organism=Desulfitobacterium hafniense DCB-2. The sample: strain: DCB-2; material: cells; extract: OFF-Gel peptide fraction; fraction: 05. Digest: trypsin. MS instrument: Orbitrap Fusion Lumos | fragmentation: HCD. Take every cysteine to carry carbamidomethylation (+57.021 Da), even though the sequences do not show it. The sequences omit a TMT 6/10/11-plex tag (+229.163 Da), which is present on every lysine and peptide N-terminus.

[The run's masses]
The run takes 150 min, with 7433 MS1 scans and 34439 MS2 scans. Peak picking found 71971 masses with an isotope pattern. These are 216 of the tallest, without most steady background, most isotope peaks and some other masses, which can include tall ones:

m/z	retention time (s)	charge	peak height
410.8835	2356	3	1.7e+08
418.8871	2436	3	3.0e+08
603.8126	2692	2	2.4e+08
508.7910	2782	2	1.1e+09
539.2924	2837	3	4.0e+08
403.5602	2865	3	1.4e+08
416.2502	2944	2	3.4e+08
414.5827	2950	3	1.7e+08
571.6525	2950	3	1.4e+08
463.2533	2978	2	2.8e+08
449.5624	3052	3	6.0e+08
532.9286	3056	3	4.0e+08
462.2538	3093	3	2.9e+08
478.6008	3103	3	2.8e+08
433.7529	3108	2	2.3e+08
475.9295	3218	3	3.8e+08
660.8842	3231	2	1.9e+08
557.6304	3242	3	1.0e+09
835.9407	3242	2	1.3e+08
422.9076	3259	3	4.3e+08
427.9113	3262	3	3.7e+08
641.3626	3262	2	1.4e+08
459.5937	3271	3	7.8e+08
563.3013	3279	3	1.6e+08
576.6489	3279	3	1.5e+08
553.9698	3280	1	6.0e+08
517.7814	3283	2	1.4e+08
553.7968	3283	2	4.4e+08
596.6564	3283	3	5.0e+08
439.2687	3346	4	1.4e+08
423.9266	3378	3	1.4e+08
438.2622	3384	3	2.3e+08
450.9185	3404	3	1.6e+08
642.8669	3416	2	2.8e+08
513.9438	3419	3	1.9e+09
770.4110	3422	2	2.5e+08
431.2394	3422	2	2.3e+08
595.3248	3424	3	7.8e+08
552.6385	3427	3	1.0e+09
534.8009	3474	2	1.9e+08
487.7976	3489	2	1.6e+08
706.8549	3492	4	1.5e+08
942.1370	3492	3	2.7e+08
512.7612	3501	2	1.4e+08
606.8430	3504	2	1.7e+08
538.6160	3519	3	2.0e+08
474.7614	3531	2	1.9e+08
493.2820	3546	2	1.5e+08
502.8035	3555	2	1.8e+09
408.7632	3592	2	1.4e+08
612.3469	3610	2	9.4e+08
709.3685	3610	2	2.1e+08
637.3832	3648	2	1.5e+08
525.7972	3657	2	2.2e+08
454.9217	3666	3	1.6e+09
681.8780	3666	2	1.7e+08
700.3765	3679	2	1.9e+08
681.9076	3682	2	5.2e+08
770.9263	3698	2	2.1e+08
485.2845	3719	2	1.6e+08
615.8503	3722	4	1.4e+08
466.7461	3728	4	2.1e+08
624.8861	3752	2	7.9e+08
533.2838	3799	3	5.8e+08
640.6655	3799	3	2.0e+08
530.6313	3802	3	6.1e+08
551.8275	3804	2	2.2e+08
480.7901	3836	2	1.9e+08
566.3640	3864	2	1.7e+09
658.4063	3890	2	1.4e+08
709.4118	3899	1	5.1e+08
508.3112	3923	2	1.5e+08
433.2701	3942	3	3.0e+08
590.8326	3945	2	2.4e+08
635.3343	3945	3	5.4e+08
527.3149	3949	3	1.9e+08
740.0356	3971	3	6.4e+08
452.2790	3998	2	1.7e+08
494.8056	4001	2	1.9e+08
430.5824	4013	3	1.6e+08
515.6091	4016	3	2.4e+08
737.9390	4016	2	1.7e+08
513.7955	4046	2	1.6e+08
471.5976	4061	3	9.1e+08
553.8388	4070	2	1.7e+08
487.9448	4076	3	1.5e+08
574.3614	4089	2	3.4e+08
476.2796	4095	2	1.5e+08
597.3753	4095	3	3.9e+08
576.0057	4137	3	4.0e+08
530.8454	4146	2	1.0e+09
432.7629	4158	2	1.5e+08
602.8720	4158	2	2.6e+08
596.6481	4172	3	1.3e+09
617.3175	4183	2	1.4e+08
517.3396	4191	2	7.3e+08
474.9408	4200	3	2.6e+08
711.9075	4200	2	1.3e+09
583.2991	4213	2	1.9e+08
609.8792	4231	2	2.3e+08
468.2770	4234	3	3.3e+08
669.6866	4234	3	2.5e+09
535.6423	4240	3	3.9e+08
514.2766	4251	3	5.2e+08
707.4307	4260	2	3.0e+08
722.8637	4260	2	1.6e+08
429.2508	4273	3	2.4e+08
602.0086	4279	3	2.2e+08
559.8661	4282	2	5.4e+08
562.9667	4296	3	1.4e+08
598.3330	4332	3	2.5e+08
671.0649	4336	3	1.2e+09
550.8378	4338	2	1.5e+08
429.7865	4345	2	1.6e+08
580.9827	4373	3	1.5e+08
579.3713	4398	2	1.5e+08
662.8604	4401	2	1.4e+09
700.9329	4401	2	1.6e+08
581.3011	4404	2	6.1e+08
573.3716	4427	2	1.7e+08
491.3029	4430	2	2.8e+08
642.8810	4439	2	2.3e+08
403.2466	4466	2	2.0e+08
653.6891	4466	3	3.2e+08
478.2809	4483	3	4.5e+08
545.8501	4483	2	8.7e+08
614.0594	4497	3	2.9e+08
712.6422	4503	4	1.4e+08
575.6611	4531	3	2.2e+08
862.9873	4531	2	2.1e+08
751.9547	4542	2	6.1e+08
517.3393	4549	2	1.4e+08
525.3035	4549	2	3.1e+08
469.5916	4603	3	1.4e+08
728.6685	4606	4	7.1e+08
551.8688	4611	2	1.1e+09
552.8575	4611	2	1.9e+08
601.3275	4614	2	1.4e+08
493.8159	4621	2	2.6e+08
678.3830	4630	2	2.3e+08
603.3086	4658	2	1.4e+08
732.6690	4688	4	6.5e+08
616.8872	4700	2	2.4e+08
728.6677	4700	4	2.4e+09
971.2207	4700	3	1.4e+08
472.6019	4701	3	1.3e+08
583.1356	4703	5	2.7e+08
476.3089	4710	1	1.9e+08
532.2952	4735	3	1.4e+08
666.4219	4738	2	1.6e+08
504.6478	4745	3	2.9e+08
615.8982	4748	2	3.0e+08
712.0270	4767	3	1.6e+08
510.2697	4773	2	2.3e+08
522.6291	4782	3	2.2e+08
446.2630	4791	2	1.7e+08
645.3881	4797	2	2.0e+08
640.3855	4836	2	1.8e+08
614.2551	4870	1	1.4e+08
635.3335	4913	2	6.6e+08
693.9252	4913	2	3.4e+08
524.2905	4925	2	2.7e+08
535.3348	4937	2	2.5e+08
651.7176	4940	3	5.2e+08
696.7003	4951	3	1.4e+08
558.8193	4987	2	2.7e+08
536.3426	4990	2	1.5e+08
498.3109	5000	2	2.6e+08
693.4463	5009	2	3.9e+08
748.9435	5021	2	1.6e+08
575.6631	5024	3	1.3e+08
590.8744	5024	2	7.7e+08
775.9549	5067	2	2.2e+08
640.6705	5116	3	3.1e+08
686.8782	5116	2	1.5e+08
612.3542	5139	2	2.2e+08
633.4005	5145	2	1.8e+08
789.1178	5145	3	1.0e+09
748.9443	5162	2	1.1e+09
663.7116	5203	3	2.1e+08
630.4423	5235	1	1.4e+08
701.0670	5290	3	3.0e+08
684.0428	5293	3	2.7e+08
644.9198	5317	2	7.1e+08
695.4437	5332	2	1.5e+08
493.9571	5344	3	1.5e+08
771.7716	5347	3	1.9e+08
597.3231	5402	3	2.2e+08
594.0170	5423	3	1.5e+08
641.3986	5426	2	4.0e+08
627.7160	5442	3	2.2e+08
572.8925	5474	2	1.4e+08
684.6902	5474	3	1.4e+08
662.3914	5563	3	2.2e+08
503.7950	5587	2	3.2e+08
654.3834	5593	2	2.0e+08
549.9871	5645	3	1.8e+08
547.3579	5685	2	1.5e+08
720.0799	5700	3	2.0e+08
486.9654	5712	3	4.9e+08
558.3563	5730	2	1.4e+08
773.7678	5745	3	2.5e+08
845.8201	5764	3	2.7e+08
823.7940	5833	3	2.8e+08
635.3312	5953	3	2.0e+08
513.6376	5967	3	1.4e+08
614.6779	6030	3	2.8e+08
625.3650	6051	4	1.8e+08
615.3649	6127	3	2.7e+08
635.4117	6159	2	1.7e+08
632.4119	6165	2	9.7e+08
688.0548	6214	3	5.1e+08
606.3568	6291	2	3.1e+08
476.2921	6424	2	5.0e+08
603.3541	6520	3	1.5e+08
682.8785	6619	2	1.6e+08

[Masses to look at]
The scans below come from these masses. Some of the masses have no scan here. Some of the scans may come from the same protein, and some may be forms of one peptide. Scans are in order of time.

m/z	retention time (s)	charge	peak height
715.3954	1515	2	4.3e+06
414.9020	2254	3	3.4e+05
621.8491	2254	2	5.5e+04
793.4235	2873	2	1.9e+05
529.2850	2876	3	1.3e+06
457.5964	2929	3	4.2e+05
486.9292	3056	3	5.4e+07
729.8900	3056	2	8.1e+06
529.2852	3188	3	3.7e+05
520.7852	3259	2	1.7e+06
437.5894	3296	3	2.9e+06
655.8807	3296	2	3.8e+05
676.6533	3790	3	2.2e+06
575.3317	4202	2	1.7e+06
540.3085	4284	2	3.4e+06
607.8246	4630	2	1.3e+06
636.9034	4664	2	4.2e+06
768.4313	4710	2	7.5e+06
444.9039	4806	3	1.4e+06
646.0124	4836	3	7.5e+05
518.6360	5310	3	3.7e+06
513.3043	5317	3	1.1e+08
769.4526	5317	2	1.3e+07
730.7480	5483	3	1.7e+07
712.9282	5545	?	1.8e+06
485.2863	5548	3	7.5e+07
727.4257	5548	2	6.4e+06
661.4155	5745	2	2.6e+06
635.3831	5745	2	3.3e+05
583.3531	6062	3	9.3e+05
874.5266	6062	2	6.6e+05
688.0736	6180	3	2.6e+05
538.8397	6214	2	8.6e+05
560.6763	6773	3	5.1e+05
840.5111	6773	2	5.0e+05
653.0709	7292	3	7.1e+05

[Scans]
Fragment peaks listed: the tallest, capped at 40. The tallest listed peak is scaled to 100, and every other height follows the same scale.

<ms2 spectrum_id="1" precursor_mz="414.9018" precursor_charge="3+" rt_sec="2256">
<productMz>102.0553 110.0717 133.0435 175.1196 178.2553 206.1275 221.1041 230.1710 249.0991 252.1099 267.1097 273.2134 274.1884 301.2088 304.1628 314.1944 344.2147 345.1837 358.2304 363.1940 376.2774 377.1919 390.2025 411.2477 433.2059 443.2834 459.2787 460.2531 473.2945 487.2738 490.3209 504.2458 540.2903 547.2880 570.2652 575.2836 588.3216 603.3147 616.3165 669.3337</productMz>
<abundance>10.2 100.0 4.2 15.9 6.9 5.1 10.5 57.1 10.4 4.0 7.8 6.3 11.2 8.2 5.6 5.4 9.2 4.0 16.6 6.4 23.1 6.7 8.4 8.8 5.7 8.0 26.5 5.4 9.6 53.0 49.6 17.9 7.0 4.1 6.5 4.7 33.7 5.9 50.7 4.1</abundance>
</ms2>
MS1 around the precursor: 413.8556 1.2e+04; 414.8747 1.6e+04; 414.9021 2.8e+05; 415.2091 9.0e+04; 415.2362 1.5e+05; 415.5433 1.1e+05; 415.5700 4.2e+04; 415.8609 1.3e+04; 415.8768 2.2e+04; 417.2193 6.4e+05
Assigned peaks:
- E immonium, 102.06
- H immonium, 110.07
- tag ion, 230.17
- internal EH-H2O, 249.10
- internal HN, 252.11
- internal EH, 267.11
- a1, 273.21
- b1, 301.21
- y3^2+, 314.19
- b2, 358.23
- y1, 376.28
- b5^2+, 377.19
- a3, 459.28
- y2-NH3, 473.29
- b3, 487.27
- y2, 490.32
- a4, 588.32
- b4, 616.32
Assignment: AGEEHNK, 99%
Source protein: Superfamily I DNA/RNA helicase (Dhaf_0634, B8FV53)

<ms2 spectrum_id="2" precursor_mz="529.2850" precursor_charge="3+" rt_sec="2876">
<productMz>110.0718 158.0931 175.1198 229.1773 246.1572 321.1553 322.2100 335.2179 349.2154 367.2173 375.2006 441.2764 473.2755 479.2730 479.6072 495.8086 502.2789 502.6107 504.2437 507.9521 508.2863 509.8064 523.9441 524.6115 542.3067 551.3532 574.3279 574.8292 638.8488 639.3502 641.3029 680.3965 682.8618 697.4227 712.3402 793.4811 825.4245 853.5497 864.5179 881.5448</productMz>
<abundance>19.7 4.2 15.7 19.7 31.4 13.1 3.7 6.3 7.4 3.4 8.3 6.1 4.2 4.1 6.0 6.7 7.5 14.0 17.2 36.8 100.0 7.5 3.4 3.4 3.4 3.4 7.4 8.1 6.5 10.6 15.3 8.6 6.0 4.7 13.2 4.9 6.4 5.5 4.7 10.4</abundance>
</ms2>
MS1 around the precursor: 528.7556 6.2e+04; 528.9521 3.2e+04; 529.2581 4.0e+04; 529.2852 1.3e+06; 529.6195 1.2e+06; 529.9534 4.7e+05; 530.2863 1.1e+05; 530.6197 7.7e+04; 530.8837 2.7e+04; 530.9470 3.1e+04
Assigned peaks:
- H immonium, 110.07
- y1-NH3, 158.09
- y1, 175.12
- y2, 246.16
- y5^2+, 321.16
- y3, 375.20
- b6^2+, 473.28
- y4, 504.24
- parent-CH4SO^3+, 507.95
- y5, 641.30
- b4-CH4SO, 697.42
- y6, 712.34
- y7, 825.42
- b6-CH4SO, 881.54
Assignment: RVM[+15.9949]ELAHEEAR, 99%
Source protein: ATPase AAA-2 domain protein (Dhaf_0389, B8G1T3)

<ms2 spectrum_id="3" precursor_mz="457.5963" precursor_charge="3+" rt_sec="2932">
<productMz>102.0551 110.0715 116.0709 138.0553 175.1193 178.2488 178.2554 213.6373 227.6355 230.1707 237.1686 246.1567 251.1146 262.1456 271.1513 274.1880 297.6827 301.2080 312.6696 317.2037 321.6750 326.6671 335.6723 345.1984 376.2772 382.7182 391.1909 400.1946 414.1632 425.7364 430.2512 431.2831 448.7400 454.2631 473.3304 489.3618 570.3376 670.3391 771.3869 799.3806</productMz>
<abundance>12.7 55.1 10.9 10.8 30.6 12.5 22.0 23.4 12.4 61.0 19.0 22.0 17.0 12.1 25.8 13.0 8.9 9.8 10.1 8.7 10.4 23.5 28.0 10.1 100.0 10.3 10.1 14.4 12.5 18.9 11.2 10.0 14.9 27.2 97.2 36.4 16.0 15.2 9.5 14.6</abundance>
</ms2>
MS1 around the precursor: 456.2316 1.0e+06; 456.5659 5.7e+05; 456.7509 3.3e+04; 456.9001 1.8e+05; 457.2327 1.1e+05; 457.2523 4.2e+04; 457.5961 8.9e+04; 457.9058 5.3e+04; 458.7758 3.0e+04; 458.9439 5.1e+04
Assigned peaks:
- E immonium, 102.06
- H immonium, 110.07
- b2^2+, 227.64
- tag ion, 230.17
- y2^2+, 237.17
- b3-H2O^2+, 262.15
- b3^2+, 271.15
- b1, 317.20
- b4-H2O^2+, 326.67
- b4^2+, 335.67
- y1, 376.28
- b5-H2O^2+, 391.19
- b5^2+, 400.19
- b2, 454.26
- y2, 473.33
- b4, 670.34
- a5, 771.39
- b5, 799.38
Assignment: SHSEEVPK, 99%
Source protein: histidine kinase (Dhaf_3229, B8G1J5)

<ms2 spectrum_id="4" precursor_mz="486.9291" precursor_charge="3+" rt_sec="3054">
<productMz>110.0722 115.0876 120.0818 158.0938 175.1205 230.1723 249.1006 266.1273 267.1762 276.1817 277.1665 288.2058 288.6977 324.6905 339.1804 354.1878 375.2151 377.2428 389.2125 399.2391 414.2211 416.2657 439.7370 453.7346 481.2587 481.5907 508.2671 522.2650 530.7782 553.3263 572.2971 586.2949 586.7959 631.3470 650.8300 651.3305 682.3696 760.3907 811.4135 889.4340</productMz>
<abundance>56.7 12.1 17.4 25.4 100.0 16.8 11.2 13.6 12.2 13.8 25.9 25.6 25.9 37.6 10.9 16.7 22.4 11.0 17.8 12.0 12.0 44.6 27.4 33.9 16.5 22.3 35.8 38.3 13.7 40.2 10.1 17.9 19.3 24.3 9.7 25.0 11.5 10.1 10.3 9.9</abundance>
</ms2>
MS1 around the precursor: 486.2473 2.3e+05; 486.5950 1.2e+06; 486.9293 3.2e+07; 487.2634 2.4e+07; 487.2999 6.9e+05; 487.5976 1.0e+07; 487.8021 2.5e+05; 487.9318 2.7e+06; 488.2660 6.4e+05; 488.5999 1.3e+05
Assigned peaks:
- H immonium, 110.07
- F immonium, 120.08
- y1-NH3, 158.09
- y1, 175.12
- tag ion, 230.17
- internal HQ, 266.13
- b2^2+, 267.18
- y4^2+, 277.17
- y2, 288.21
- b3^2+, 324.69
- b1, 377.24
- b4^2+, 389.21
- y3-NH3, 399.24
- y3, 416.27
- b5^2+, 453.73
- parent-NH3^3+, 481.26
- parent-NH3^3+ iso1, 481.59
- b6^2+, 522.27
- y4, 553.33
- b7^2+, 586.29
- b7^2+ iso1, 586.80
- b3-NH3, 631.35
- y5, 682.37
- b4-NH3, 760.39
- y6, 811.41
- b5-NH3, 889.43
Assignment: FRDEEHQLR, 99%
Source protein: ATPase AAA-2 domain protein (Dhaf_0389, B8G1T3)

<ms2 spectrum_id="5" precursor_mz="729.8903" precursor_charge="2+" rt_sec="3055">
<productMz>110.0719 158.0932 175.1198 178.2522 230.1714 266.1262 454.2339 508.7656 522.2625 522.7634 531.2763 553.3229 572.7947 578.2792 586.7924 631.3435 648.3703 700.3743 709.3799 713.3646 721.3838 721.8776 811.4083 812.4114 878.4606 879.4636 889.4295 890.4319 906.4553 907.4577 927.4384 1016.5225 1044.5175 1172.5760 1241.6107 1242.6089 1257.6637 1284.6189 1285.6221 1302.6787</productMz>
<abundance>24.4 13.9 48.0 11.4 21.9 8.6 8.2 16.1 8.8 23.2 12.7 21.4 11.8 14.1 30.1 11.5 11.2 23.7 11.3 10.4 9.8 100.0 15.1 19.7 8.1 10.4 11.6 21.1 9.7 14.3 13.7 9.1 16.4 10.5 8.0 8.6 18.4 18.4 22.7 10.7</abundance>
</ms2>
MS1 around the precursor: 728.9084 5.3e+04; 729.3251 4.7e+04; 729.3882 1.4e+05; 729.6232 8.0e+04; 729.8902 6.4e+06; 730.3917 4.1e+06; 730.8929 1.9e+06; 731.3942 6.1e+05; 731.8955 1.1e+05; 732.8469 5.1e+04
The same neutral mass as scan 4, in a different charge state and at about the same time. The peaks in common include scan 4's b6^2+, y1, y4 and y6.
Assigned peaks:
- H immonium, 110.07
- y1-NH3, 158.09
- y1, 175.12
- tag ion, 230.17
- b6^2+, 522.26
- y4, 553.32
- b3-NH3, 631.34
- b3, 648.37
- y6, 811.41
- a5, 878.46
- b5-NH3, 889.43
- b5, 906.46
Assignment: FRDEEHQLR, 99%
Source protein: ATPase AAA-2 domain protein (Dhaf_0389, B8G1T3)

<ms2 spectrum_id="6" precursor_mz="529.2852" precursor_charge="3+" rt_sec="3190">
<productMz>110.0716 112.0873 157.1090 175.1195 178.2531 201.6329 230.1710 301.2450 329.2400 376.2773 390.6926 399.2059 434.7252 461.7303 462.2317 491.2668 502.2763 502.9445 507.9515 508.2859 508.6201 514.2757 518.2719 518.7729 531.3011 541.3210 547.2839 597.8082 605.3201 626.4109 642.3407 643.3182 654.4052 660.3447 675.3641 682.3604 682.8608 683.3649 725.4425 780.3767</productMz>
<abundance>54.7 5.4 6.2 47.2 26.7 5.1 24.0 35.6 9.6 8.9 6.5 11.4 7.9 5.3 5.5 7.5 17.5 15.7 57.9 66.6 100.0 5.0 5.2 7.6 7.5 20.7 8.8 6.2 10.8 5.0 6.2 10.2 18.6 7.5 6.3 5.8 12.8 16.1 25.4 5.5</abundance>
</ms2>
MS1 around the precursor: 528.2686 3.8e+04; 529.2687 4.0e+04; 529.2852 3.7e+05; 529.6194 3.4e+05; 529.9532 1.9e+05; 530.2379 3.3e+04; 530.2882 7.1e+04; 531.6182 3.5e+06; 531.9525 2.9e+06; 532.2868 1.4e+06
Assigned peaks:
- H immonium, 110.07
- R-NH3 immonium, 112.09
- y1-H2O, 157.11
- y1, 175.12
- y3^2+, 201.63
- tag ion, 230.17
- a1, 301.25
- b1, 329.24
- y6-NH3^2+, 390.69
- y6^2+, 399.21
- y7^2+, 434.73
- y8^2+, 491.27
- parent-CH4SO^3+, 507.95
- parent-CH4SO^3+ iso1, 508.29
- parent-CH4SO^3+ iso2, 508.62
- y4-NH3, 514.28
- y4, 531.30
- b3-CH4SO, 541.32
- b3, 605.32
- y5-H2O, 642.34
- y5-NH3, 643.32
- b4-CH4SO, 654.41
- y5, 660.34
- b5-CH4SO, 725.44
- y6-NH3, 780.38
Assignment: VM[+15.9949]ELAHEEARR, 99%
Source protein: ATPase AAA-2 domain protein (Dhaf_0389, B8G1T3)

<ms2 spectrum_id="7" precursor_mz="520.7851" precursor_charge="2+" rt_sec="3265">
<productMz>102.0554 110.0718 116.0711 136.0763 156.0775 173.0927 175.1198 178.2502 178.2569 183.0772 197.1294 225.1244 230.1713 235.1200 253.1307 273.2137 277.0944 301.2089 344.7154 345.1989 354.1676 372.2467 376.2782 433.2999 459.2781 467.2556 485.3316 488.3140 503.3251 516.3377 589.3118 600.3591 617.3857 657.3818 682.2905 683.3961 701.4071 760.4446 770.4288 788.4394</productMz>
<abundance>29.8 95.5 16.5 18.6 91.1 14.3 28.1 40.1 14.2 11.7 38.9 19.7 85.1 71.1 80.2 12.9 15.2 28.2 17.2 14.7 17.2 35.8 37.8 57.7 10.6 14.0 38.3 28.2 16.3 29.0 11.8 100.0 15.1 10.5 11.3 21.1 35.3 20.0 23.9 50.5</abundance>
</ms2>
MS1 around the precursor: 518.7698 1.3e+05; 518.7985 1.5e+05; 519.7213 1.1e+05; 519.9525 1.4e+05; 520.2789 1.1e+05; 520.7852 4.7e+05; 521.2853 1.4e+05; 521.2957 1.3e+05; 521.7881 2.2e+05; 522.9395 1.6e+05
Assigned peaks:
- H immonium, 110.07
- y1, 156.08
- tag ion, 230.17
- y2-H2O, 235.12
- y2, 253.13
- a1, 273.21
- b1, 301.21
- b2, 372.25
- b3, 485.33
- b4, 600.36
- b5-H2O, 683.40
- b5, 701.41
- a6, 760.44
- b6-H2O, 770.43
- b6, 788.44
Assignment: AAIDTSPH, 99%
Source protein: Superfamily I DNA/RNA helicase (Dhaf_0634, B8FV53)

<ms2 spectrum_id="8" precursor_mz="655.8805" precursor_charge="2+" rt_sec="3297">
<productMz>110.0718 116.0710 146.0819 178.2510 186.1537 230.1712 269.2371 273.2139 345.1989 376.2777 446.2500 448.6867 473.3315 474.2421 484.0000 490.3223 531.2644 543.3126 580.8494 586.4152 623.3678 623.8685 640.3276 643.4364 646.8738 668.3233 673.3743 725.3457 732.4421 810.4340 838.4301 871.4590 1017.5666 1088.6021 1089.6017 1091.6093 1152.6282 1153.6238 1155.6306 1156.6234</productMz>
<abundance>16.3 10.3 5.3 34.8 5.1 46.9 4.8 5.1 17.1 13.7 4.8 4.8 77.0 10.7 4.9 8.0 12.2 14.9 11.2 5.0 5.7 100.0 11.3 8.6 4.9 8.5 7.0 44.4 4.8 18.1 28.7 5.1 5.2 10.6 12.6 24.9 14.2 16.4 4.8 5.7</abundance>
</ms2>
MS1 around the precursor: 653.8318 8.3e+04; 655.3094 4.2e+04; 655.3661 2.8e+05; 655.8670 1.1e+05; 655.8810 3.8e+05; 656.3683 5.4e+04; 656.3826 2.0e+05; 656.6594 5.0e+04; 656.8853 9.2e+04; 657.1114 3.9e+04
Assigned peaks:
- H immonium, 110.07
- tag ion, 230.17
- b1, 345.20
- y1, 376.28
- a2, 446.25
- y2, 473.33
- b2, 474.24
- b3, 531.26
- y3, 586.42
- a4, 640.33
- y4, 643.44
- parent-H2O^2+, 646.87
- b4, 668.32
- b5, 725.35
- a6, 810.43
- b6, 838.43
Assignment: DEGHGIPK, 99%
Source protein: histidine kinase (Dhaf_3229, B8G1J5)

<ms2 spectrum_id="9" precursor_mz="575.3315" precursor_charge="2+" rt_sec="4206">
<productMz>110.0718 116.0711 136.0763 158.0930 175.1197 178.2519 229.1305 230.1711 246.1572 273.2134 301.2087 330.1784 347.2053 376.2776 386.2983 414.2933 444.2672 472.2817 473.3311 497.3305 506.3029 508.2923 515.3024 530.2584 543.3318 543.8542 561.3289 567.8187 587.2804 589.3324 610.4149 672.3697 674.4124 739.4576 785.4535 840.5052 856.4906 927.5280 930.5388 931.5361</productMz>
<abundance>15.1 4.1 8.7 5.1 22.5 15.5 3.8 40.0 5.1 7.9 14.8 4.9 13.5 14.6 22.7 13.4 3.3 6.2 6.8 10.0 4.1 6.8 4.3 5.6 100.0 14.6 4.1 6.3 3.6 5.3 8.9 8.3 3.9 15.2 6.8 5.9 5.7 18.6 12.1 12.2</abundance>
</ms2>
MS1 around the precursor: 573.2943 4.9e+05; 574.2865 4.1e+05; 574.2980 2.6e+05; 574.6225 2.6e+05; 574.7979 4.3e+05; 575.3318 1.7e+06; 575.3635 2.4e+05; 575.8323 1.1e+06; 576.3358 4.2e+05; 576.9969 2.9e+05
Assigned peaks:
- y1-NH3, 158.09
- y1, 175.12
- y2-NH3, 229.13
- tag ion, 230.17
- y2, 246.16
- a1, 273.21
- b1, 301.21
- y3-NH3, 330.18
- y3, 347.21
- a2, 386.30
- b2, 414.29
- b3-CH4SO, 497.33
- parent-CH4SO^2+, 543.33
- b3, 561.33
- y5, 589.33
- b4-CH4SO, 610.41
- y6-CH4SO, 672.37
- b4, 674.41
- b5-CH4SO, 739.46
- b5-H2O, 785.45
- b6-CH4SO, 840.51
Assignment: AIM[+15.9949]LETAR, 99%
Source protein: D-amino-acid transaminase (Dhaf_4429, B8FVN2)

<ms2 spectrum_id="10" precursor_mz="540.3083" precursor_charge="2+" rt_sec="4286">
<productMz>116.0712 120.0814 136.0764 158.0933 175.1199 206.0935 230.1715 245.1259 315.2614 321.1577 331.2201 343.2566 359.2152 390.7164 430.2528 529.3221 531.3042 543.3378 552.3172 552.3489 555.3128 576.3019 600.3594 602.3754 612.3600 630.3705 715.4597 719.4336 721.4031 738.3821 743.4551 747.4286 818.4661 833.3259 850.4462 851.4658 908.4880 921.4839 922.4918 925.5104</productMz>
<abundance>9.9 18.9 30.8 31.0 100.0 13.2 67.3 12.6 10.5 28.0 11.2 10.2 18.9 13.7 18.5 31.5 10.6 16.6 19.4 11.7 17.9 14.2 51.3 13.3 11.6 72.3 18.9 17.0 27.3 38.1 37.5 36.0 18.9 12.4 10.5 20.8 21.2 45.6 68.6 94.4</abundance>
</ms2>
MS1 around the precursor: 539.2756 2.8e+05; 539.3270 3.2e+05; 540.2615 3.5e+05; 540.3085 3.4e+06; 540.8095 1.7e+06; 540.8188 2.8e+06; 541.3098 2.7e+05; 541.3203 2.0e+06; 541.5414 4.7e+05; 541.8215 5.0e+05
Assigned peaks:
- F immonium, 120.08
- y1-NH3, 158.09
- y1, 175.12
- tag ion, 230.17
- y2-NH3, 245.13
- a1, 331.22
- b1, 359.22
- b2, 430.25
- parent-H2O^2+, 531.30
- b3, 543.34
- b4, 600.36
- a5, 719.43
- y7, 721.40
- b5, 747.43
- b6, 818.47
Assignment: EALGFASR, 99%
Source protein: ATPase AAA-2 domain protein (Dhaf_0389, B8G1T3)

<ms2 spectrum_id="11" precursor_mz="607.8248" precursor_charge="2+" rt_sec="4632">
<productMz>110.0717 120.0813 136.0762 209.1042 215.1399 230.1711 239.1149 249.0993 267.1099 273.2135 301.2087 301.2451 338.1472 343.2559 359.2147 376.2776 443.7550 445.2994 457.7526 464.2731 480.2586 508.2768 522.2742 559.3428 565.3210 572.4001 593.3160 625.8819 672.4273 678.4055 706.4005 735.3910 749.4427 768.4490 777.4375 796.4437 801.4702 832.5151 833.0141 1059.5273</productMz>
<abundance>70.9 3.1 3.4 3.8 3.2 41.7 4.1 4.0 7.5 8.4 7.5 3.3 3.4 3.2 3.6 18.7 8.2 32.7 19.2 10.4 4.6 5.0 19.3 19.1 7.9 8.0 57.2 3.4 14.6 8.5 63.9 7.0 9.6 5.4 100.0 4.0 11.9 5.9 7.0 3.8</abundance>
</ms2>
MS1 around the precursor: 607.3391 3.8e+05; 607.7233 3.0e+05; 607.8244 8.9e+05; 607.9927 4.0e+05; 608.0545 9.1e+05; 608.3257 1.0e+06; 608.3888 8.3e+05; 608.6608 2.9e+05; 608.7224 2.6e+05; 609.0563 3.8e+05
Assigned peaks:
- F immonium, 120.08
- Y immonium, 136.08
- tag ion, 230.17
- b1, 343.26
- y4, 480.26
- b4, 735.39
Assignment: IYNDFTGR, 90%
Source protein: Superfamily I DNA/RNA helicase (Dhaf_0634, B8FV53)

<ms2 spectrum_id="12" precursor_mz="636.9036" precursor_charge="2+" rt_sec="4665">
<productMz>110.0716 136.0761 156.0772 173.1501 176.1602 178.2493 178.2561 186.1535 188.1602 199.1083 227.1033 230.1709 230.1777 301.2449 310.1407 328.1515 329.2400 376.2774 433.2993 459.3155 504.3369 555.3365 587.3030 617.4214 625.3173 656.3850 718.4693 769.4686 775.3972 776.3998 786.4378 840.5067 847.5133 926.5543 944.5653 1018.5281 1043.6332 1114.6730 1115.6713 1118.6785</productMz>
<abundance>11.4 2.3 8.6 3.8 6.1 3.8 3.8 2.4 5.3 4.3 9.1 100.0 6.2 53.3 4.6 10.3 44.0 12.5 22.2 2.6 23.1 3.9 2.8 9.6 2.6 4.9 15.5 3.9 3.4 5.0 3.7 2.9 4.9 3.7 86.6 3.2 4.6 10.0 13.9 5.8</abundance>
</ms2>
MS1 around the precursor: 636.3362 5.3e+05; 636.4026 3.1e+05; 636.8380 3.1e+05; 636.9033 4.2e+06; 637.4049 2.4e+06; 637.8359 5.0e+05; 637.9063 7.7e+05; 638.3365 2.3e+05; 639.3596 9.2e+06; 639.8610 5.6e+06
Assigned peaks:
- internal PE-CO, 199.11
- internal PE, 227.10
- tag ion, 230.17
- a1, 301.24
- internal PET-H2O, 310.14
- internal PET, 328.15
- b1, 329.24
- y1, 376.28
- y2, 433.30
- y3, 504.34
- b3, 555.34
- y4, 617.42
- b4, 656.39
- y5, 718.47
- b5, 769.47
- b6, 840.51
- y6, 847.51
- y7-H2O, 926.55
- y7, 944.57
Assignment: VPETLAGK, 99%
Source protein: ATPase AAA-2 domain protein (Dhaf_0389, B8G1T3)

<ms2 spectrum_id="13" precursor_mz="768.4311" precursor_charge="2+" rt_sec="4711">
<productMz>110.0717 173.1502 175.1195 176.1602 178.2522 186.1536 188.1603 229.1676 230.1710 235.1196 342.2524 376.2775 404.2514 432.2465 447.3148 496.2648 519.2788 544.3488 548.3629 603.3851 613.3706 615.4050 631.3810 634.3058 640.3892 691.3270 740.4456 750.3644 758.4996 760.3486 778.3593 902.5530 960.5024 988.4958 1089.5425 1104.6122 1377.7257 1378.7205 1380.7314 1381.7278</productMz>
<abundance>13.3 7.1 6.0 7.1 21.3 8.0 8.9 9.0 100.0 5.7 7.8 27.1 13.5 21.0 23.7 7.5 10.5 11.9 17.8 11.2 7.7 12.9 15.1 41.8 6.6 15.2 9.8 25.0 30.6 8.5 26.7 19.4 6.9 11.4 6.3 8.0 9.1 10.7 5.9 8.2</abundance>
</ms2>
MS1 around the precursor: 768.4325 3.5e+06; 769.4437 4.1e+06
Assigned peaks:
- tag ion, 230.17
- y1, 376.28
- y2, 447.31
- y3, 548.36
- a7, 960.50
- b7, 988.50
- b8, 1089.54
Assignment: GWGEESITAK, 90%
Source protein: UPF0102 protein Dhaf_3740 (Dhaf_3740, B8FRJ6) (or a close relative)

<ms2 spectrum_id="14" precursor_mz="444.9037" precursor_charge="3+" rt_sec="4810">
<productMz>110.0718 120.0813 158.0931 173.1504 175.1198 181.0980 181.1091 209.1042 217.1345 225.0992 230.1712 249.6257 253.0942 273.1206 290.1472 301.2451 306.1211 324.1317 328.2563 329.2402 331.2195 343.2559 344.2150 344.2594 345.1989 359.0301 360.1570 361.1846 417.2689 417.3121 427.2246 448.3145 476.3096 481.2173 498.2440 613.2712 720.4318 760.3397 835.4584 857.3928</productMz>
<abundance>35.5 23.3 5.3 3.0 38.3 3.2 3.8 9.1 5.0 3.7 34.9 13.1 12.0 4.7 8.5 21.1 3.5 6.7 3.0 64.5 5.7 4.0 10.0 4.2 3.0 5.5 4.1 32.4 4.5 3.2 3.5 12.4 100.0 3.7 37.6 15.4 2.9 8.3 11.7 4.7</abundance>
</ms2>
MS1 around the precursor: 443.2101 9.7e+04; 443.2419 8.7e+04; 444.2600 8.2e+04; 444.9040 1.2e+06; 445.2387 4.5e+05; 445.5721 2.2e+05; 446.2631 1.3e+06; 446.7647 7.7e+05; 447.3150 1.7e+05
Assigned peaks:
- H immonium, 110.07
- F immonium, 120.08
- y1-NH3, 158.09
- y1, 175.12
- y3^2+, 181.10
- internal HA-CO, 181.11
- internal HA, 209.10
- internal DH-CO, 225.10
- tag ion, 230.17
- y4^2+, 249.63
- internal DH, 253.09
- y2-NH3, 273.12
- y2, 290.15
- a1, 301.25
- internal DHA, 324.13
- b1, 329.24
- internal PFD, 360.16
- y3, 361.18
- a2, 448.31
- b2, 476.31
- y4-NH3, 481.22
- y4, 498.24
- y5, 613.27
- b4, 720.43
- y6, 760.34
- b5, 835.46
- y7, 857.39
Assignment: VFPFDHADR, 99%
Source protein: Superfamily I DNA/RNA helicase (Dhaf_0634, B8FV53)

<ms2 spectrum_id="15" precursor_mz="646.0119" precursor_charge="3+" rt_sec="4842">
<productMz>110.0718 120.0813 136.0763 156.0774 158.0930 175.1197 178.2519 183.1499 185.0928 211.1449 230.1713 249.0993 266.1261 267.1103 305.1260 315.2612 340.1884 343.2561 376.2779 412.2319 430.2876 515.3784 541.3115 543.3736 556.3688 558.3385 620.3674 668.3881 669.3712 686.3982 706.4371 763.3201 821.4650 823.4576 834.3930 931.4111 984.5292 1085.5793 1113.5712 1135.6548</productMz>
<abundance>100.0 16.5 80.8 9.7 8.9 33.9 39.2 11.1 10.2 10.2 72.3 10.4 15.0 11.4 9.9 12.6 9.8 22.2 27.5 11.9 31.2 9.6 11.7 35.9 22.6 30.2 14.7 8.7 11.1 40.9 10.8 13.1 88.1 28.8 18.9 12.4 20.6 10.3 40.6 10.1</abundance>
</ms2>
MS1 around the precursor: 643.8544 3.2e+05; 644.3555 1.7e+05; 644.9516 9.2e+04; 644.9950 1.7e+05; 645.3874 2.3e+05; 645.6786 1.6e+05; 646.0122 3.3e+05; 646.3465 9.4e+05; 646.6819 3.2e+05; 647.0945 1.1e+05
Assigned peaks: no assignments
Assignment: unassigned

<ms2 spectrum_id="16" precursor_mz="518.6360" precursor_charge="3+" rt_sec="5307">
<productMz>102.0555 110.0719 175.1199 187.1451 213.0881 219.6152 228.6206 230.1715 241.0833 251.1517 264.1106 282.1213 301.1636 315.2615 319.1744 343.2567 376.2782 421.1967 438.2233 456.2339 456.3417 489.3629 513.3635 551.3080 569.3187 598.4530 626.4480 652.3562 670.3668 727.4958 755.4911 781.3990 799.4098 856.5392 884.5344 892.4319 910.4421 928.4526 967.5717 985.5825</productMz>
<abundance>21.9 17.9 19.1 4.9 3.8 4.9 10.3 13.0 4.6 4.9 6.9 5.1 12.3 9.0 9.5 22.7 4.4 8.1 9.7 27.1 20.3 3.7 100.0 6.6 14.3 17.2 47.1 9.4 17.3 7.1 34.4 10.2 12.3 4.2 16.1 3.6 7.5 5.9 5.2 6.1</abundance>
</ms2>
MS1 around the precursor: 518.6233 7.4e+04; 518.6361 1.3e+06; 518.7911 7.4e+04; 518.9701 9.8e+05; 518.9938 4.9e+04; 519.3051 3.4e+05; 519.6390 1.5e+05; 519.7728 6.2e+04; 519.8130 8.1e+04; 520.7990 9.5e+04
Assigned peaks:
- E immonium, 102.06
- H immonium, 110.07
- y1, 175.12
- y3^2+, 228.62
- tag ion, 230.17
- internal H[+15.9949]Q, 282.12
- a1, 315.26
- b1, 343.26
- y3-H2O, 438.22
- y3, 456.23
- b2, 456.34
- b3, 513.36
- y4-H2O, 551.31
- y4, 569.32
- a4, 598.45
- b4, 626.45
- y5-H2O, 652.36
- y5, 670.37
- a5, 727.50
- b5, 755.49
- y6-H2O, 781.40
- y6, 799.41
- a6, 856.54
- b6, 884.53
- y7-H2O, 910.44
- y7, 928.45
- b7-H2O, 967.57
- b7, 985.58
Assignment: LLGLEETLH[+15.9949]QR, 40%
Source protein: ATPase AAA-2 domain protein (Dhaf_0389, B8G1T3), if the peptide is right

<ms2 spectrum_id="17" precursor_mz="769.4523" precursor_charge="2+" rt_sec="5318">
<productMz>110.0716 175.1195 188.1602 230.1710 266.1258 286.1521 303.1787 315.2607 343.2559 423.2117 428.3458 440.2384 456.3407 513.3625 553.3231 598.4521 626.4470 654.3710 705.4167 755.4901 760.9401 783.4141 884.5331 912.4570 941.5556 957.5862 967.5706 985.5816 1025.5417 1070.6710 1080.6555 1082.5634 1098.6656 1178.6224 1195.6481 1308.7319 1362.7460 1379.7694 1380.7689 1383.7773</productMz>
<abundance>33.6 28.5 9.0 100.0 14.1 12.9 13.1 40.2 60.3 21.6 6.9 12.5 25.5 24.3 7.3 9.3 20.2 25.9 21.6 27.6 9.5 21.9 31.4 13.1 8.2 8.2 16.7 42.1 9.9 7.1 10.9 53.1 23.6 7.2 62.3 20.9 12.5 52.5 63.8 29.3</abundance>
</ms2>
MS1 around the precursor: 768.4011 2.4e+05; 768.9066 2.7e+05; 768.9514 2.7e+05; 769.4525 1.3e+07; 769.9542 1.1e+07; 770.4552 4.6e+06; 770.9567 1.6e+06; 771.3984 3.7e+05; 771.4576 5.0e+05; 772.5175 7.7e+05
Assigned peaks:
- H immonium, 110.07
- y1, 175.12
- tag ion, 230.17
- internal HQ, 266.13
- y2-NH3, 286.15
- y2, 303.18
- a1, 315.26
- b1, 343.26
- y3-NH3, 423.21
- a2, 428.35
- y3, 440.24
- b2, 456.34
- b3, 513.36
- y4, 553.32
- a4, 598.45
- b4, 626.45
- y5, 654.37
- b5, 755.49
- parent-NH3^2+, 760.94
- y6, 783.41
- b6, 884.53
- y7, 912.46
- a7, 957.59
- b7-H2O, 967.57
- b7, 985.58
- y8, 1025.54
- a8, 1070.67
- b8-H2O, 1080.66
- y9, 1082.56
- b8, 1098.67
- y10-NH3, 1178.62
- y10, 1195.65
Assignment: LLGLEETLHQR, 99%
Source protein: ATPase AAA-2 domain protein (Dhaf_0389, B8G1T3)

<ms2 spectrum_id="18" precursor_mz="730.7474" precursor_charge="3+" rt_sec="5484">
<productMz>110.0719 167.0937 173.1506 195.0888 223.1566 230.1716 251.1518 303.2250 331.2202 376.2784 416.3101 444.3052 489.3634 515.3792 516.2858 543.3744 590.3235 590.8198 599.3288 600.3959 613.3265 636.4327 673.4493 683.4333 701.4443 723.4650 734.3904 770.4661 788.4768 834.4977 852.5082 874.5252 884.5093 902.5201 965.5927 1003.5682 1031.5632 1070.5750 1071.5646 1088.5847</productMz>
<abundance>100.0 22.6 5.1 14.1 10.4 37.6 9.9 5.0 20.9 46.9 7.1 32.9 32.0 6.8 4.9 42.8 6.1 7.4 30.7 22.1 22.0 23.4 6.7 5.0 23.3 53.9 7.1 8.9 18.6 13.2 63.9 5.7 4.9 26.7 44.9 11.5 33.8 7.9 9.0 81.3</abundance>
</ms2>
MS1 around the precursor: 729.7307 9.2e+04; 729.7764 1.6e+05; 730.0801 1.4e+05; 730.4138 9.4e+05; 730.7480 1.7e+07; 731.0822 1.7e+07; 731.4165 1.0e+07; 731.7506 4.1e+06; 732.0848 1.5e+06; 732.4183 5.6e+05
Assigned peaks:
- H immonium, 110.07
- internal GH-CO, 167.09
- internal GH, 195.09
- internal HL-CO, 223.16
- tag ion, 230.17
- internal HL, 251.15
- a1, 303.23
- b1, 331.22
- y1, 376.28
- a2, 416.31
- b2, 444.31
- y2, 489.36
- a3, 515.38
- b3, 543.37
- b4, 600.40
- b10^2+, 613.33
- y3, 636.43
- a5, 673.45
- b5-H2O, 683.43
- b5, 701.44
- y4, 723.47
- b12^2+, 734.39
- b6-H2O, 770.47
- b6, 788.48
- y5-H2O, 834.50
- y5, 852.51
- a7, 874.53
- b7-H2O, 884.51
- b7, 902.52
- y6, 965.59
- a8, 1003.57
- b8, 1031.56
- b9-H2O, 1070.58
- b9-NH3, 1071.56
- b9, 1088.58
Assignment: TLVGTSNEGHLESFLK, 99%
Source protein: Superfamily I DNA/RNA helicase (Dhaf_0634, B8FV53)

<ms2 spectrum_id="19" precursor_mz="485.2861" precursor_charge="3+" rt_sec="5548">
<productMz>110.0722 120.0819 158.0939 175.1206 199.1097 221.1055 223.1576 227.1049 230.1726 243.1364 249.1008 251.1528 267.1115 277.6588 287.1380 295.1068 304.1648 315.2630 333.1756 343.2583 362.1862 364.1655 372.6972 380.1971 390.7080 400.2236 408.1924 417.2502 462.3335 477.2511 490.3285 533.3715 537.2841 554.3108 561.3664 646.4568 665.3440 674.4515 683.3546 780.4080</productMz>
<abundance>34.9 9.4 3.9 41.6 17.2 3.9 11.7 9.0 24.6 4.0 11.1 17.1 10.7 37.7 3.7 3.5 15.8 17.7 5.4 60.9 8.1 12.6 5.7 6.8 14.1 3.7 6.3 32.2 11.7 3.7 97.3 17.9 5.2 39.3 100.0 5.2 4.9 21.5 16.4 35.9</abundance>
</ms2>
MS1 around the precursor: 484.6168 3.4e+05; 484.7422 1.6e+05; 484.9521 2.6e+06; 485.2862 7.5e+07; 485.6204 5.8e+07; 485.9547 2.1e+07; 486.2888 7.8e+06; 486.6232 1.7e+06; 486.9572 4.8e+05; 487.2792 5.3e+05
Assigned peaks:
- H immonium, 110.07
- F immonium, 120.08
- y1-NH3, 158.09
- y1, 175.12
- internal PE-CO, 199.11
- internal HL-CO, 223.16
- internal PE, 227.10
- tag ion, 230.17
- internal LE, 243.14
- internal EH-H2O, 249.10
- internal HL, 251.15
- internal EH, 267.11
- y4^2+, 277.66
- y2-NH3, 287.14
- y2, 304.16
- a1, 315.26
- y5-H2O^2+, 333.18
- b1, 343.26
- internal EHL-H2O, 362.19
- internal PEH, 364.17
- internal EHL, 380.20
- y6^2+, 390.71
- y3-NH3, 400.22
- y3, 417.25
- a2, 462.33
- internal LPEH, 477.25
- b2, 490.33
- a3, 533.37
- y4-NH3, 537.28
- y4, 554.31
- b3, 561.37
- a4, 646.46
- y5-H2O, 665.34
- b4, 674.45
- y5, 683.35
- y6, 780.41
Assignment: LFALPEHLER, 99%
Source protein: D-amino-acid transaminase (Dhaf_4429, B8FVN2)

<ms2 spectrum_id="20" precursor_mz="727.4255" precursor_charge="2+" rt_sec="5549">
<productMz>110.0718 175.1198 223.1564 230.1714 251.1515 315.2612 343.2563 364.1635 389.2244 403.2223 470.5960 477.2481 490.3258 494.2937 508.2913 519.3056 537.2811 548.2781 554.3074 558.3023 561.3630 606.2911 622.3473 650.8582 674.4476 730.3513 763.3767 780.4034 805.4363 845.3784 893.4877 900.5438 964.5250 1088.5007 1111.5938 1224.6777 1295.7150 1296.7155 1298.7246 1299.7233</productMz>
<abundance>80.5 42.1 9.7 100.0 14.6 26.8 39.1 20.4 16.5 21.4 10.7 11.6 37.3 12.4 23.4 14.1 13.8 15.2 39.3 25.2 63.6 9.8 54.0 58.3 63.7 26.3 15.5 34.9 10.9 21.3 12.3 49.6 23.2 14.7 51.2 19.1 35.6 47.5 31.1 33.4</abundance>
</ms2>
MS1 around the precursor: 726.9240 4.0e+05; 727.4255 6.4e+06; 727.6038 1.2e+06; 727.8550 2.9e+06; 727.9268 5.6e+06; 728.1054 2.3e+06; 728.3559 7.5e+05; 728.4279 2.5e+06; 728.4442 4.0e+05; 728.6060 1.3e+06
The same neutral mass as scan 19, in a different charge state and at about the same time. Shared peaks include that scan's b1, b2, b3, b4, y1, y4 and y6.
Assigned peaks:
- H immonium, 110.07
- y1, 175.12
- internal HL-CO, 223.16
- tag ion, 230.17
- internal HL, 251.15
- a1, 315.26
- b1, 343.26
- internal PEH, 364.16
- internal LPEH, 477.25
- b2, 490.33
- b7^2+, 519.31
- y4-NH3, 537.28
- y4, 554.31
- b3, 561.36
- internal PEHLE, 606.29
- b4, 674.45
- y6-NH3, 763.38
- y6, 780.40
- y7, 893.49
- b6, 900.54
- y8, 964.53
- y9, 1111.59
Assignment: LFALPEHLER, 99%
Source protein: D-amino-acid transaminase (Dhaf_4429, B8FVN2)

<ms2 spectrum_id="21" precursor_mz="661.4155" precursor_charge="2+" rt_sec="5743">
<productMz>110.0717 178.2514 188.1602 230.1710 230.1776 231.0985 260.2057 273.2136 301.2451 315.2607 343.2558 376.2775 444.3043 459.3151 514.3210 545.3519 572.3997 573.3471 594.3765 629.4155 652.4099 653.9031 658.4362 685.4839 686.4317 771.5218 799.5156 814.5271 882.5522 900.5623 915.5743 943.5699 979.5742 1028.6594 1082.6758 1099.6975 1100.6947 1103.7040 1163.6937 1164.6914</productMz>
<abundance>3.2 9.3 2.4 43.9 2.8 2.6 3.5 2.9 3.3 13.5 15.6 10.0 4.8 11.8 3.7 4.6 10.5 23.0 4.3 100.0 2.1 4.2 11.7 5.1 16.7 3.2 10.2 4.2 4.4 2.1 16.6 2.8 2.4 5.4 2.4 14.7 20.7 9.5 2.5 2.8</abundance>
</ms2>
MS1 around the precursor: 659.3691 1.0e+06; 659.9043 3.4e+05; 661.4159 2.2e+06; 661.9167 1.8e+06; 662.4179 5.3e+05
Assigned peaks:
- tag ion, 230.17
- a1, 315.26
- b1, 343.26
- y1, 376.28
- b2, 444.30
- y2-CH4SO, 459.32
- a3, 545.35
- y3-CH4SO, 572.40
- b3, 573.35
- parent-CH4SO^2+, 629.42
- parent-H2O^2+, 652.41
- a4, 658.44
- y4-CH4SO, 685.48
- b4, 686.43
- a5, 771.52
- b5, 799.52
- y5-CH4SO, 814.53
- b6-CH4SO, 882.55
- y6-CH4SO, 915.57
- y6, 979.57
Assignment: ITEILM[+15.9949]K, 99%
Source protein: ATPase AAA-2 domain protein (Dhaf_0389, B8G1T3)

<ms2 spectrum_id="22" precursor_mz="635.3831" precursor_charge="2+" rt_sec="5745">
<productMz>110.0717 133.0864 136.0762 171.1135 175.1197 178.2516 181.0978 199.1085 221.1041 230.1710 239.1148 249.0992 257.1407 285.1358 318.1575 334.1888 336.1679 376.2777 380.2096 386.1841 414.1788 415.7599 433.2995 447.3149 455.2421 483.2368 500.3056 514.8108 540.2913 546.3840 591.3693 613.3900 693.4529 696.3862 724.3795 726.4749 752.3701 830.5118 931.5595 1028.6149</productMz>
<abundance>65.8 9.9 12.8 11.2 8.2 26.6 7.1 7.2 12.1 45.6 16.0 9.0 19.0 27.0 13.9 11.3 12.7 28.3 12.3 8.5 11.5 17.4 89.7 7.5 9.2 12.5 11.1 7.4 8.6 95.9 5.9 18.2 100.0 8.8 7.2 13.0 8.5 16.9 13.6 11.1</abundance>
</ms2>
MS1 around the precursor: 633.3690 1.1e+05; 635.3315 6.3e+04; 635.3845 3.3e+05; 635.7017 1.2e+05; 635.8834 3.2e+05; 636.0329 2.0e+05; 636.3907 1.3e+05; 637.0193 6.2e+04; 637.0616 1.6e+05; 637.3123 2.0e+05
Assigned peaks:
- y1, 175.12
- tag ion, 230.17
Assignment: QPDIIWIR, 60%
Source protein: UPF0102 protein Dhaf_3740 (Dhaf_3740, B8FRJ6) (or a close relative), if the peptide is right

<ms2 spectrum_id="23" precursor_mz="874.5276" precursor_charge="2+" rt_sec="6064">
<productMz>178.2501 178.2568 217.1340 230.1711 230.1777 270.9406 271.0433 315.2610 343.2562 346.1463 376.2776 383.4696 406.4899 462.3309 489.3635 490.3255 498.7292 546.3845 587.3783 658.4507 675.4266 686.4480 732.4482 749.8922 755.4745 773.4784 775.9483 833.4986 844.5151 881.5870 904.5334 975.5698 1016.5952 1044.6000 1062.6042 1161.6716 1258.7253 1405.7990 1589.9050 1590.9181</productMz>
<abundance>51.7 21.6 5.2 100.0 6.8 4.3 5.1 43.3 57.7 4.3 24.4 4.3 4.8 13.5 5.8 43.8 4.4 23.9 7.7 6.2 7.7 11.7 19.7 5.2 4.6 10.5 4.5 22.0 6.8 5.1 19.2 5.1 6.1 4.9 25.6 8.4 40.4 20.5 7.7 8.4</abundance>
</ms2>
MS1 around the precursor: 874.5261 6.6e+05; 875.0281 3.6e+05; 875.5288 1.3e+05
Assigned peaks:
- tag ion, 230.17
- a1, 315.26
- b1, 343.26
- y1, 376.28
- a2, 462.33
- y2, 489.36
- b2, 490.33
- y3, 546.38
- b3, 587.38
- a4, 658.45
- y4, 675.43
- b4, 686.45
- y5, 732.45
- b5-H2O, 755.47
- b5, 773.48
- y6, 833.50
- b6, 844.52
- y7, 904.53
- y8, 975.57
- b8, 1016.60
- y9-H2O, 1044.60
- y9, 1062.60
- y10, 1161.67
- y11, 1258.73
- y12, 1405.80
Assignment: IFPVSAATGEGLK, 99%
Source protein: GTPase Obg (obg, B8FUR9)

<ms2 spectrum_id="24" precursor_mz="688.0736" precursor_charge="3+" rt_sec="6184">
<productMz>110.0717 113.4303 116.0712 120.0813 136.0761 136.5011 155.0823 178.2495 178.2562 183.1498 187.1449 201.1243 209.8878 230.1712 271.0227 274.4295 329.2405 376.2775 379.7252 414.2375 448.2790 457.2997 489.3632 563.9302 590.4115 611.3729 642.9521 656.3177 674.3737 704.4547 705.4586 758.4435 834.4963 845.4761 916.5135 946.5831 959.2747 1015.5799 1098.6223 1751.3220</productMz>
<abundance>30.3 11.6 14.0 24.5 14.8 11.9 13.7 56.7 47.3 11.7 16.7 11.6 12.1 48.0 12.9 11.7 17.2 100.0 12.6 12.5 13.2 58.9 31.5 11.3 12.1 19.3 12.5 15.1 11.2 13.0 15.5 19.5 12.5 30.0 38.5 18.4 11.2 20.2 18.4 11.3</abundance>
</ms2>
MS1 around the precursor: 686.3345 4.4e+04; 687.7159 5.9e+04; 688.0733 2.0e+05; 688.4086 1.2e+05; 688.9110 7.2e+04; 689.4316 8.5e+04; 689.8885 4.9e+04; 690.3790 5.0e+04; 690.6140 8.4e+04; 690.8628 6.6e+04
Assigned peaks:
- F immonium, 120.08
- internal PG, 155.08
- internal VT, 201.12
- tag ion, 230.17
- b1, 329.24
- y1, 376.28
- b2, 457.30
- y2, 489.36
- y3, 590.41
- b4, 611.37
- y4, 704.45
- b5, 758.44
- b6, 845.48
- b7, 916.51
- y6, 946.58
- b8, 1015.58
- b9-H2O, 1098.62
Assignment: VQPGFSAVTIENTLK, 99%
Source protein: Acriflavin resistance protein (Dhaf_3232, B8G1J8)

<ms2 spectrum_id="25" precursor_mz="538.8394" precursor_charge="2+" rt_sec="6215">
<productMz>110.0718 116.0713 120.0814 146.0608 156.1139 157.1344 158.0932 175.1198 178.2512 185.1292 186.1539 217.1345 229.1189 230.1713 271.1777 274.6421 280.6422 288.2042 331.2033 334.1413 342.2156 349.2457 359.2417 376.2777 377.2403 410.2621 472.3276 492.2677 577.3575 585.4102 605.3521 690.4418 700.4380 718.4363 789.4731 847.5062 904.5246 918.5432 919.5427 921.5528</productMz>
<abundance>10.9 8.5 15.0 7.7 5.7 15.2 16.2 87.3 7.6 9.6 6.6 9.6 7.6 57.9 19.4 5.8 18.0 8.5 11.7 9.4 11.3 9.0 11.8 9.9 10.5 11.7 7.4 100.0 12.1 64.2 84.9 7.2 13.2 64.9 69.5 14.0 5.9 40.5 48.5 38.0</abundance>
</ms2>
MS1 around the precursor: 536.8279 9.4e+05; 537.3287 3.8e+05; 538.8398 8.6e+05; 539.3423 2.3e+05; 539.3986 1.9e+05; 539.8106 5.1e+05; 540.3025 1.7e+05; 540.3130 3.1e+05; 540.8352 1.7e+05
Assigned peaks:
- F immonium, 120.08
- internal IA-CO, 157.13
- y1-NH3, 158.09
- y1, 175.12
- internal IA, 185.13
- internal DL, 229.12
- tag ion, 230.17
- y2-NH3, 271.18
- y2, 288.20
- y3-NH3, 342.22
- a1, 349.25
- y3, 359.24
- b1, 377.24
- y4, 472.33
- b2, 492.27
- a3, 577.36
- y5, 585.41
- b3, 605.35
- a4, 690.44
- y6, 700.44
- b4, 718.44
- b5, 789.47
Assignment: FDLIAIR, 99%
Source protein: UPF0102 protein Dhaf_3740 (Dhaf_3740, B8FRJ6) (or a close relative)

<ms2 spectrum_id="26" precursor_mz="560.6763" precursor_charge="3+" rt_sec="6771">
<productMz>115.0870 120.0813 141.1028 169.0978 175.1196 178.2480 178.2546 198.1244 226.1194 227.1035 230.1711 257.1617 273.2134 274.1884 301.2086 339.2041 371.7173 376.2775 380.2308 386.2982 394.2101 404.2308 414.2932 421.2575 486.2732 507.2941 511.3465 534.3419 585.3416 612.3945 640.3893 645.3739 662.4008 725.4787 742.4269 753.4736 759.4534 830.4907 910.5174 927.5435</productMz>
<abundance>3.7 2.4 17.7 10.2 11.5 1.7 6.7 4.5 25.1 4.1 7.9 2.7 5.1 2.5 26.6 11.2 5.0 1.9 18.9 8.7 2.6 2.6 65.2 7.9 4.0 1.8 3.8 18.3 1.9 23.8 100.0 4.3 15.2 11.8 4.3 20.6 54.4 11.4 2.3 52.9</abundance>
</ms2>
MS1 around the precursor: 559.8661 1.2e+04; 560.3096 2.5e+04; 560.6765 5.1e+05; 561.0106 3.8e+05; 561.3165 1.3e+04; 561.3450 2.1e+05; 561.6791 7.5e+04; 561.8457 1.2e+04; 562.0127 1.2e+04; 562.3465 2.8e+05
Assigned peaks:
- F immonium, 120.08
- internal PA-CO, 141.10
- internal PA, 169.10
- y1, 175.12
- internal PQ-CO, 198.12
- internal PQ, 226.12
- internal PE, 227.10
- tag ion, 230.17
- y2-NH3, 257.16
- a1, 273.21
- y2, 274.19
- b1, 301.21
- internal PQI, 339.20
- y6-NH3^2+, 371.72
- y6^2+, 380.23
- a2, 386.30
- internal PAPQ, 394.21
- y3-NH3, 404.23
- b2, 414.29
- y3, 421.26
- internal PQIF, 486.27
- internal PAPQI, 507.29
- b3, 511.35
- y4, 534.34
- y10^2+, 585.34
- a4, 612.39
- b4, 640.39
- y5-NH3, 645.37
- y5, 662.40
- a5, 725.48
- y6-NH3, 742.43
- b5, 753.47
- y6, 759.45
- y7, 830.49
- y8-NH3, 910.52
- y8, 927.54
Assignment: ALPEIPAPQIFVR, 99%
Source protein: GTPase Obg (obg, B8FUR9)

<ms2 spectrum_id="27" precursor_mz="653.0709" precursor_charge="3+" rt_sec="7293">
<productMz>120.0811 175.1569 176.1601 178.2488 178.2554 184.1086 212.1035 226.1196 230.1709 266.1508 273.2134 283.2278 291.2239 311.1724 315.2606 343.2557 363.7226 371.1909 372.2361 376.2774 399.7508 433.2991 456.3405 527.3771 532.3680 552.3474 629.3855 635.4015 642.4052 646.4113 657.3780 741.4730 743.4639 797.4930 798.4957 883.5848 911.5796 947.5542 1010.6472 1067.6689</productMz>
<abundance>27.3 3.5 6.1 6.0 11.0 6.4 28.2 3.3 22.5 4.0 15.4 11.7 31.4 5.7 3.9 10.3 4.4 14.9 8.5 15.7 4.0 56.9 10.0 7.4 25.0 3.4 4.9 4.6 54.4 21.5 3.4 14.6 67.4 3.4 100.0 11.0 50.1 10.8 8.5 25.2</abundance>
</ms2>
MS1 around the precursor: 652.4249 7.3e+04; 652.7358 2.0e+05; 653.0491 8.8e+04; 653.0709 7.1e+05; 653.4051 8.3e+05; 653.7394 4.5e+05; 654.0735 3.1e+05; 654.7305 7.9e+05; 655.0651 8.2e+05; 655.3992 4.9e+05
Assigned peaks:
- F immonium, 120.08
- internal PN-CO, 184.11
- internal PN, 212.10
- tag ion, 230.17
- internal PNV, 311.17
- a1, 315.26
- b1, 343.26
- y5-NH3^2+, 363.72
- y5^2+, 372.24
- y1, 376.28
- y2, 433.30
- b2, 456.34
- b3, 527.38
- y3, 532.37
- y4-NH3, 629.39
- b4, 642.41
- y4, 646.41
- b5, 741.47
- y5, 743.46
- b6, 798.50
- a7, 883.58
- b7, 911.58
- y7, 947.55
- b8, 1010.65
- b9, 1067.67
Assignment: LLADVGLVGFPNVGK, 99%
Source protein: GTPase Obg (obg, B8FUR9)

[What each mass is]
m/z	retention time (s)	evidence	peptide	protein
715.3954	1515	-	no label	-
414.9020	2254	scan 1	AGEEHNK	Superfamily I DNA/RNA helicase (B8FV53)
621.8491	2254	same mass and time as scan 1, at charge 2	AGEEHNK	Superfamily I DNA/RNA helicase (B8FV53)
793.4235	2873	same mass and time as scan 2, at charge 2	RVM[+15.9949]ELAHEEAR	ATPase AAA-2 domain protein (B8G1T3)
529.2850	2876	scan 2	RVM[+15.9949]ELAHEEAR	ATPase AAA-2 domain protein (B8G1T3)
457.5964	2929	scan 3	SHSEEVPK	histidine kinase (B8G1J5)
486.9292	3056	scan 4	FRDEEHQLR	ATPase AAA-2 domain protein (B8G1T3)
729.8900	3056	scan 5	FRDEEHQLR	ATPase AAA-2 domain protein (B8G1T3)
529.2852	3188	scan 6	VM[+15.9949]ELAHEEARR	ATPase AAA-2 domain protein (B8G1T3)
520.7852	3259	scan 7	AAIDTSPH	Superfamily I DNA/RNA helicase (B8FV53)
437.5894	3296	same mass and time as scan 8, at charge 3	DEGHGIPK	histidine kinase (B8G1J5)
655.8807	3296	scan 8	DEGHGIPK	histidine kinase (B8G1J5)
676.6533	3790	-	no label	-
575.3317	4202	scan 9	AIM[+15.9949]LETAR	D-amino-acid transaminase (B8FVN2)
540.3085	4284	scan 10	EALGFASR	ATPase AAA-2 domain protein (B8G1T3)
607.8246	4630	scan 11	IYNDFTGR	Superfamily I DNA/RNA helicase (B8FV53)
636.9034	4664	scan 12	VPETLAGK	ATPase AAA-2 domain protein (B8G1T3)
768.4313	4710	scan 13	GWGEESITAK	Dhaf_3740 (or a close relative)
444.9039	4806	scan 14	VFPFDHADR	Superfamily I DNA/RNA helicase (B8FV53)
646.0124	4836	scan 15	no label	-
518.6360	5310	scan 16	LLGLEETLH[+15.9949]QR (only a guess)	ATPase AAA-2 domain protein (B8G1T3), if the peptide is right
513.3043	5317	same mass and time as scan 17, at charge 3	LLGLEETLHQR	ATPase AAA-2 domain protein (B8G1T3)
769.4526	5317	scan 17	LLGLEETLHQR	ATPase AAA-2 domain protein (B8G1T3)
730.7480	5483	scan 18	TLVGTSNEGHLESFLK	Superfamily I DNA/RNA helicase (B8FV53)
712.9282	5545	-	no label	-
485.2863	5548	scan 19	LFALPEHLER	D-amino-acid transaminase (B8FVN2)
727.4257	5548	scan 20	LFALPEHLER	D-amino-acid transaminase (B8FVN2)
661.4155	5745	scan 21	ITEILM[+15.9949]K	ATPase AAA-2 domain protein (B8G1T3)
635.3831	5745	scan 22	QPDIIWIR (uncertain)	Dhaf_3740 (or a close relative), if the peptide is right
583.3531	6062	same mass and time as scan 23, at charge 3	IFPVSAATGEGLK	obg
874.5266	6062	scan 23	IFPVSAATGEGLK	obg
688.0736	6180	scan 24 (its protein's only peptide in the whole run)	VQPGFSAVTIENTLK	Acriflavin resistance protein (B8G1J8) (rests on one peptide)
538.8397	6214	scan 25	FDLIAIR	Dhaf_3740 (or a close relative)
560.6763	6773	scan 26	ALPEIPAPQIFVR	obg
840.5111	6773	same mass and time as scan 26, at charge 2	ALPEIPAPQIFVR	obg
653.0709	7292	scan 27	LLADVGLVGFPNVGK	obg

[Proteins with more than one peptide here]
- Scans 1, 7, 11, 14 and 18: 5 peptides of Superfamily I DNA/RNA helicase (Dhaf_0634, B8FV53). These scans cover residues 153-160, 168-176, 314-320, 576-583 and 657-672 of its 1584 residues.
- Scans 2, 4, 5, 6, 10, 12, 17 and 21: 7 peptides of ATPase AAA-2 domain protein (Dhaf_0389, B8G1T3). These scans cover residues 85-96, 238-245, 450-458, 507-517, 676-683 and 730-736 of its 826 residues. Scan 16 may belong here too.
- Scans 3 and 8: 2 peptides of histidine kinase (Dhaf_3229, B8G1J5). These scans cover residues 192-199 and 542-549 of its 610 residues.
- Scans 9, 19 and 20: 2 peptides of D-amino-acid transaminase (Dhaf_4429, B8FVN2). These scans cover residues 46-55 and 217-224 of its 295 residues.
- Scans 13 and 25: 2 peptides of UPF0102 protein Dhaf_3740 (Dhaf_3740, B8FRJ6). These scans cover residues 63-72 and 98-104 of its 121 residues. Each could also come from a close relative. Scan 22 may belong here too.
- Scans 23, 26 and 27: 3 peptides of GTPase Obg (obg, B8FUR9). These scans cover residues 157-171, 306-318 and 327-339 of its 424 residues.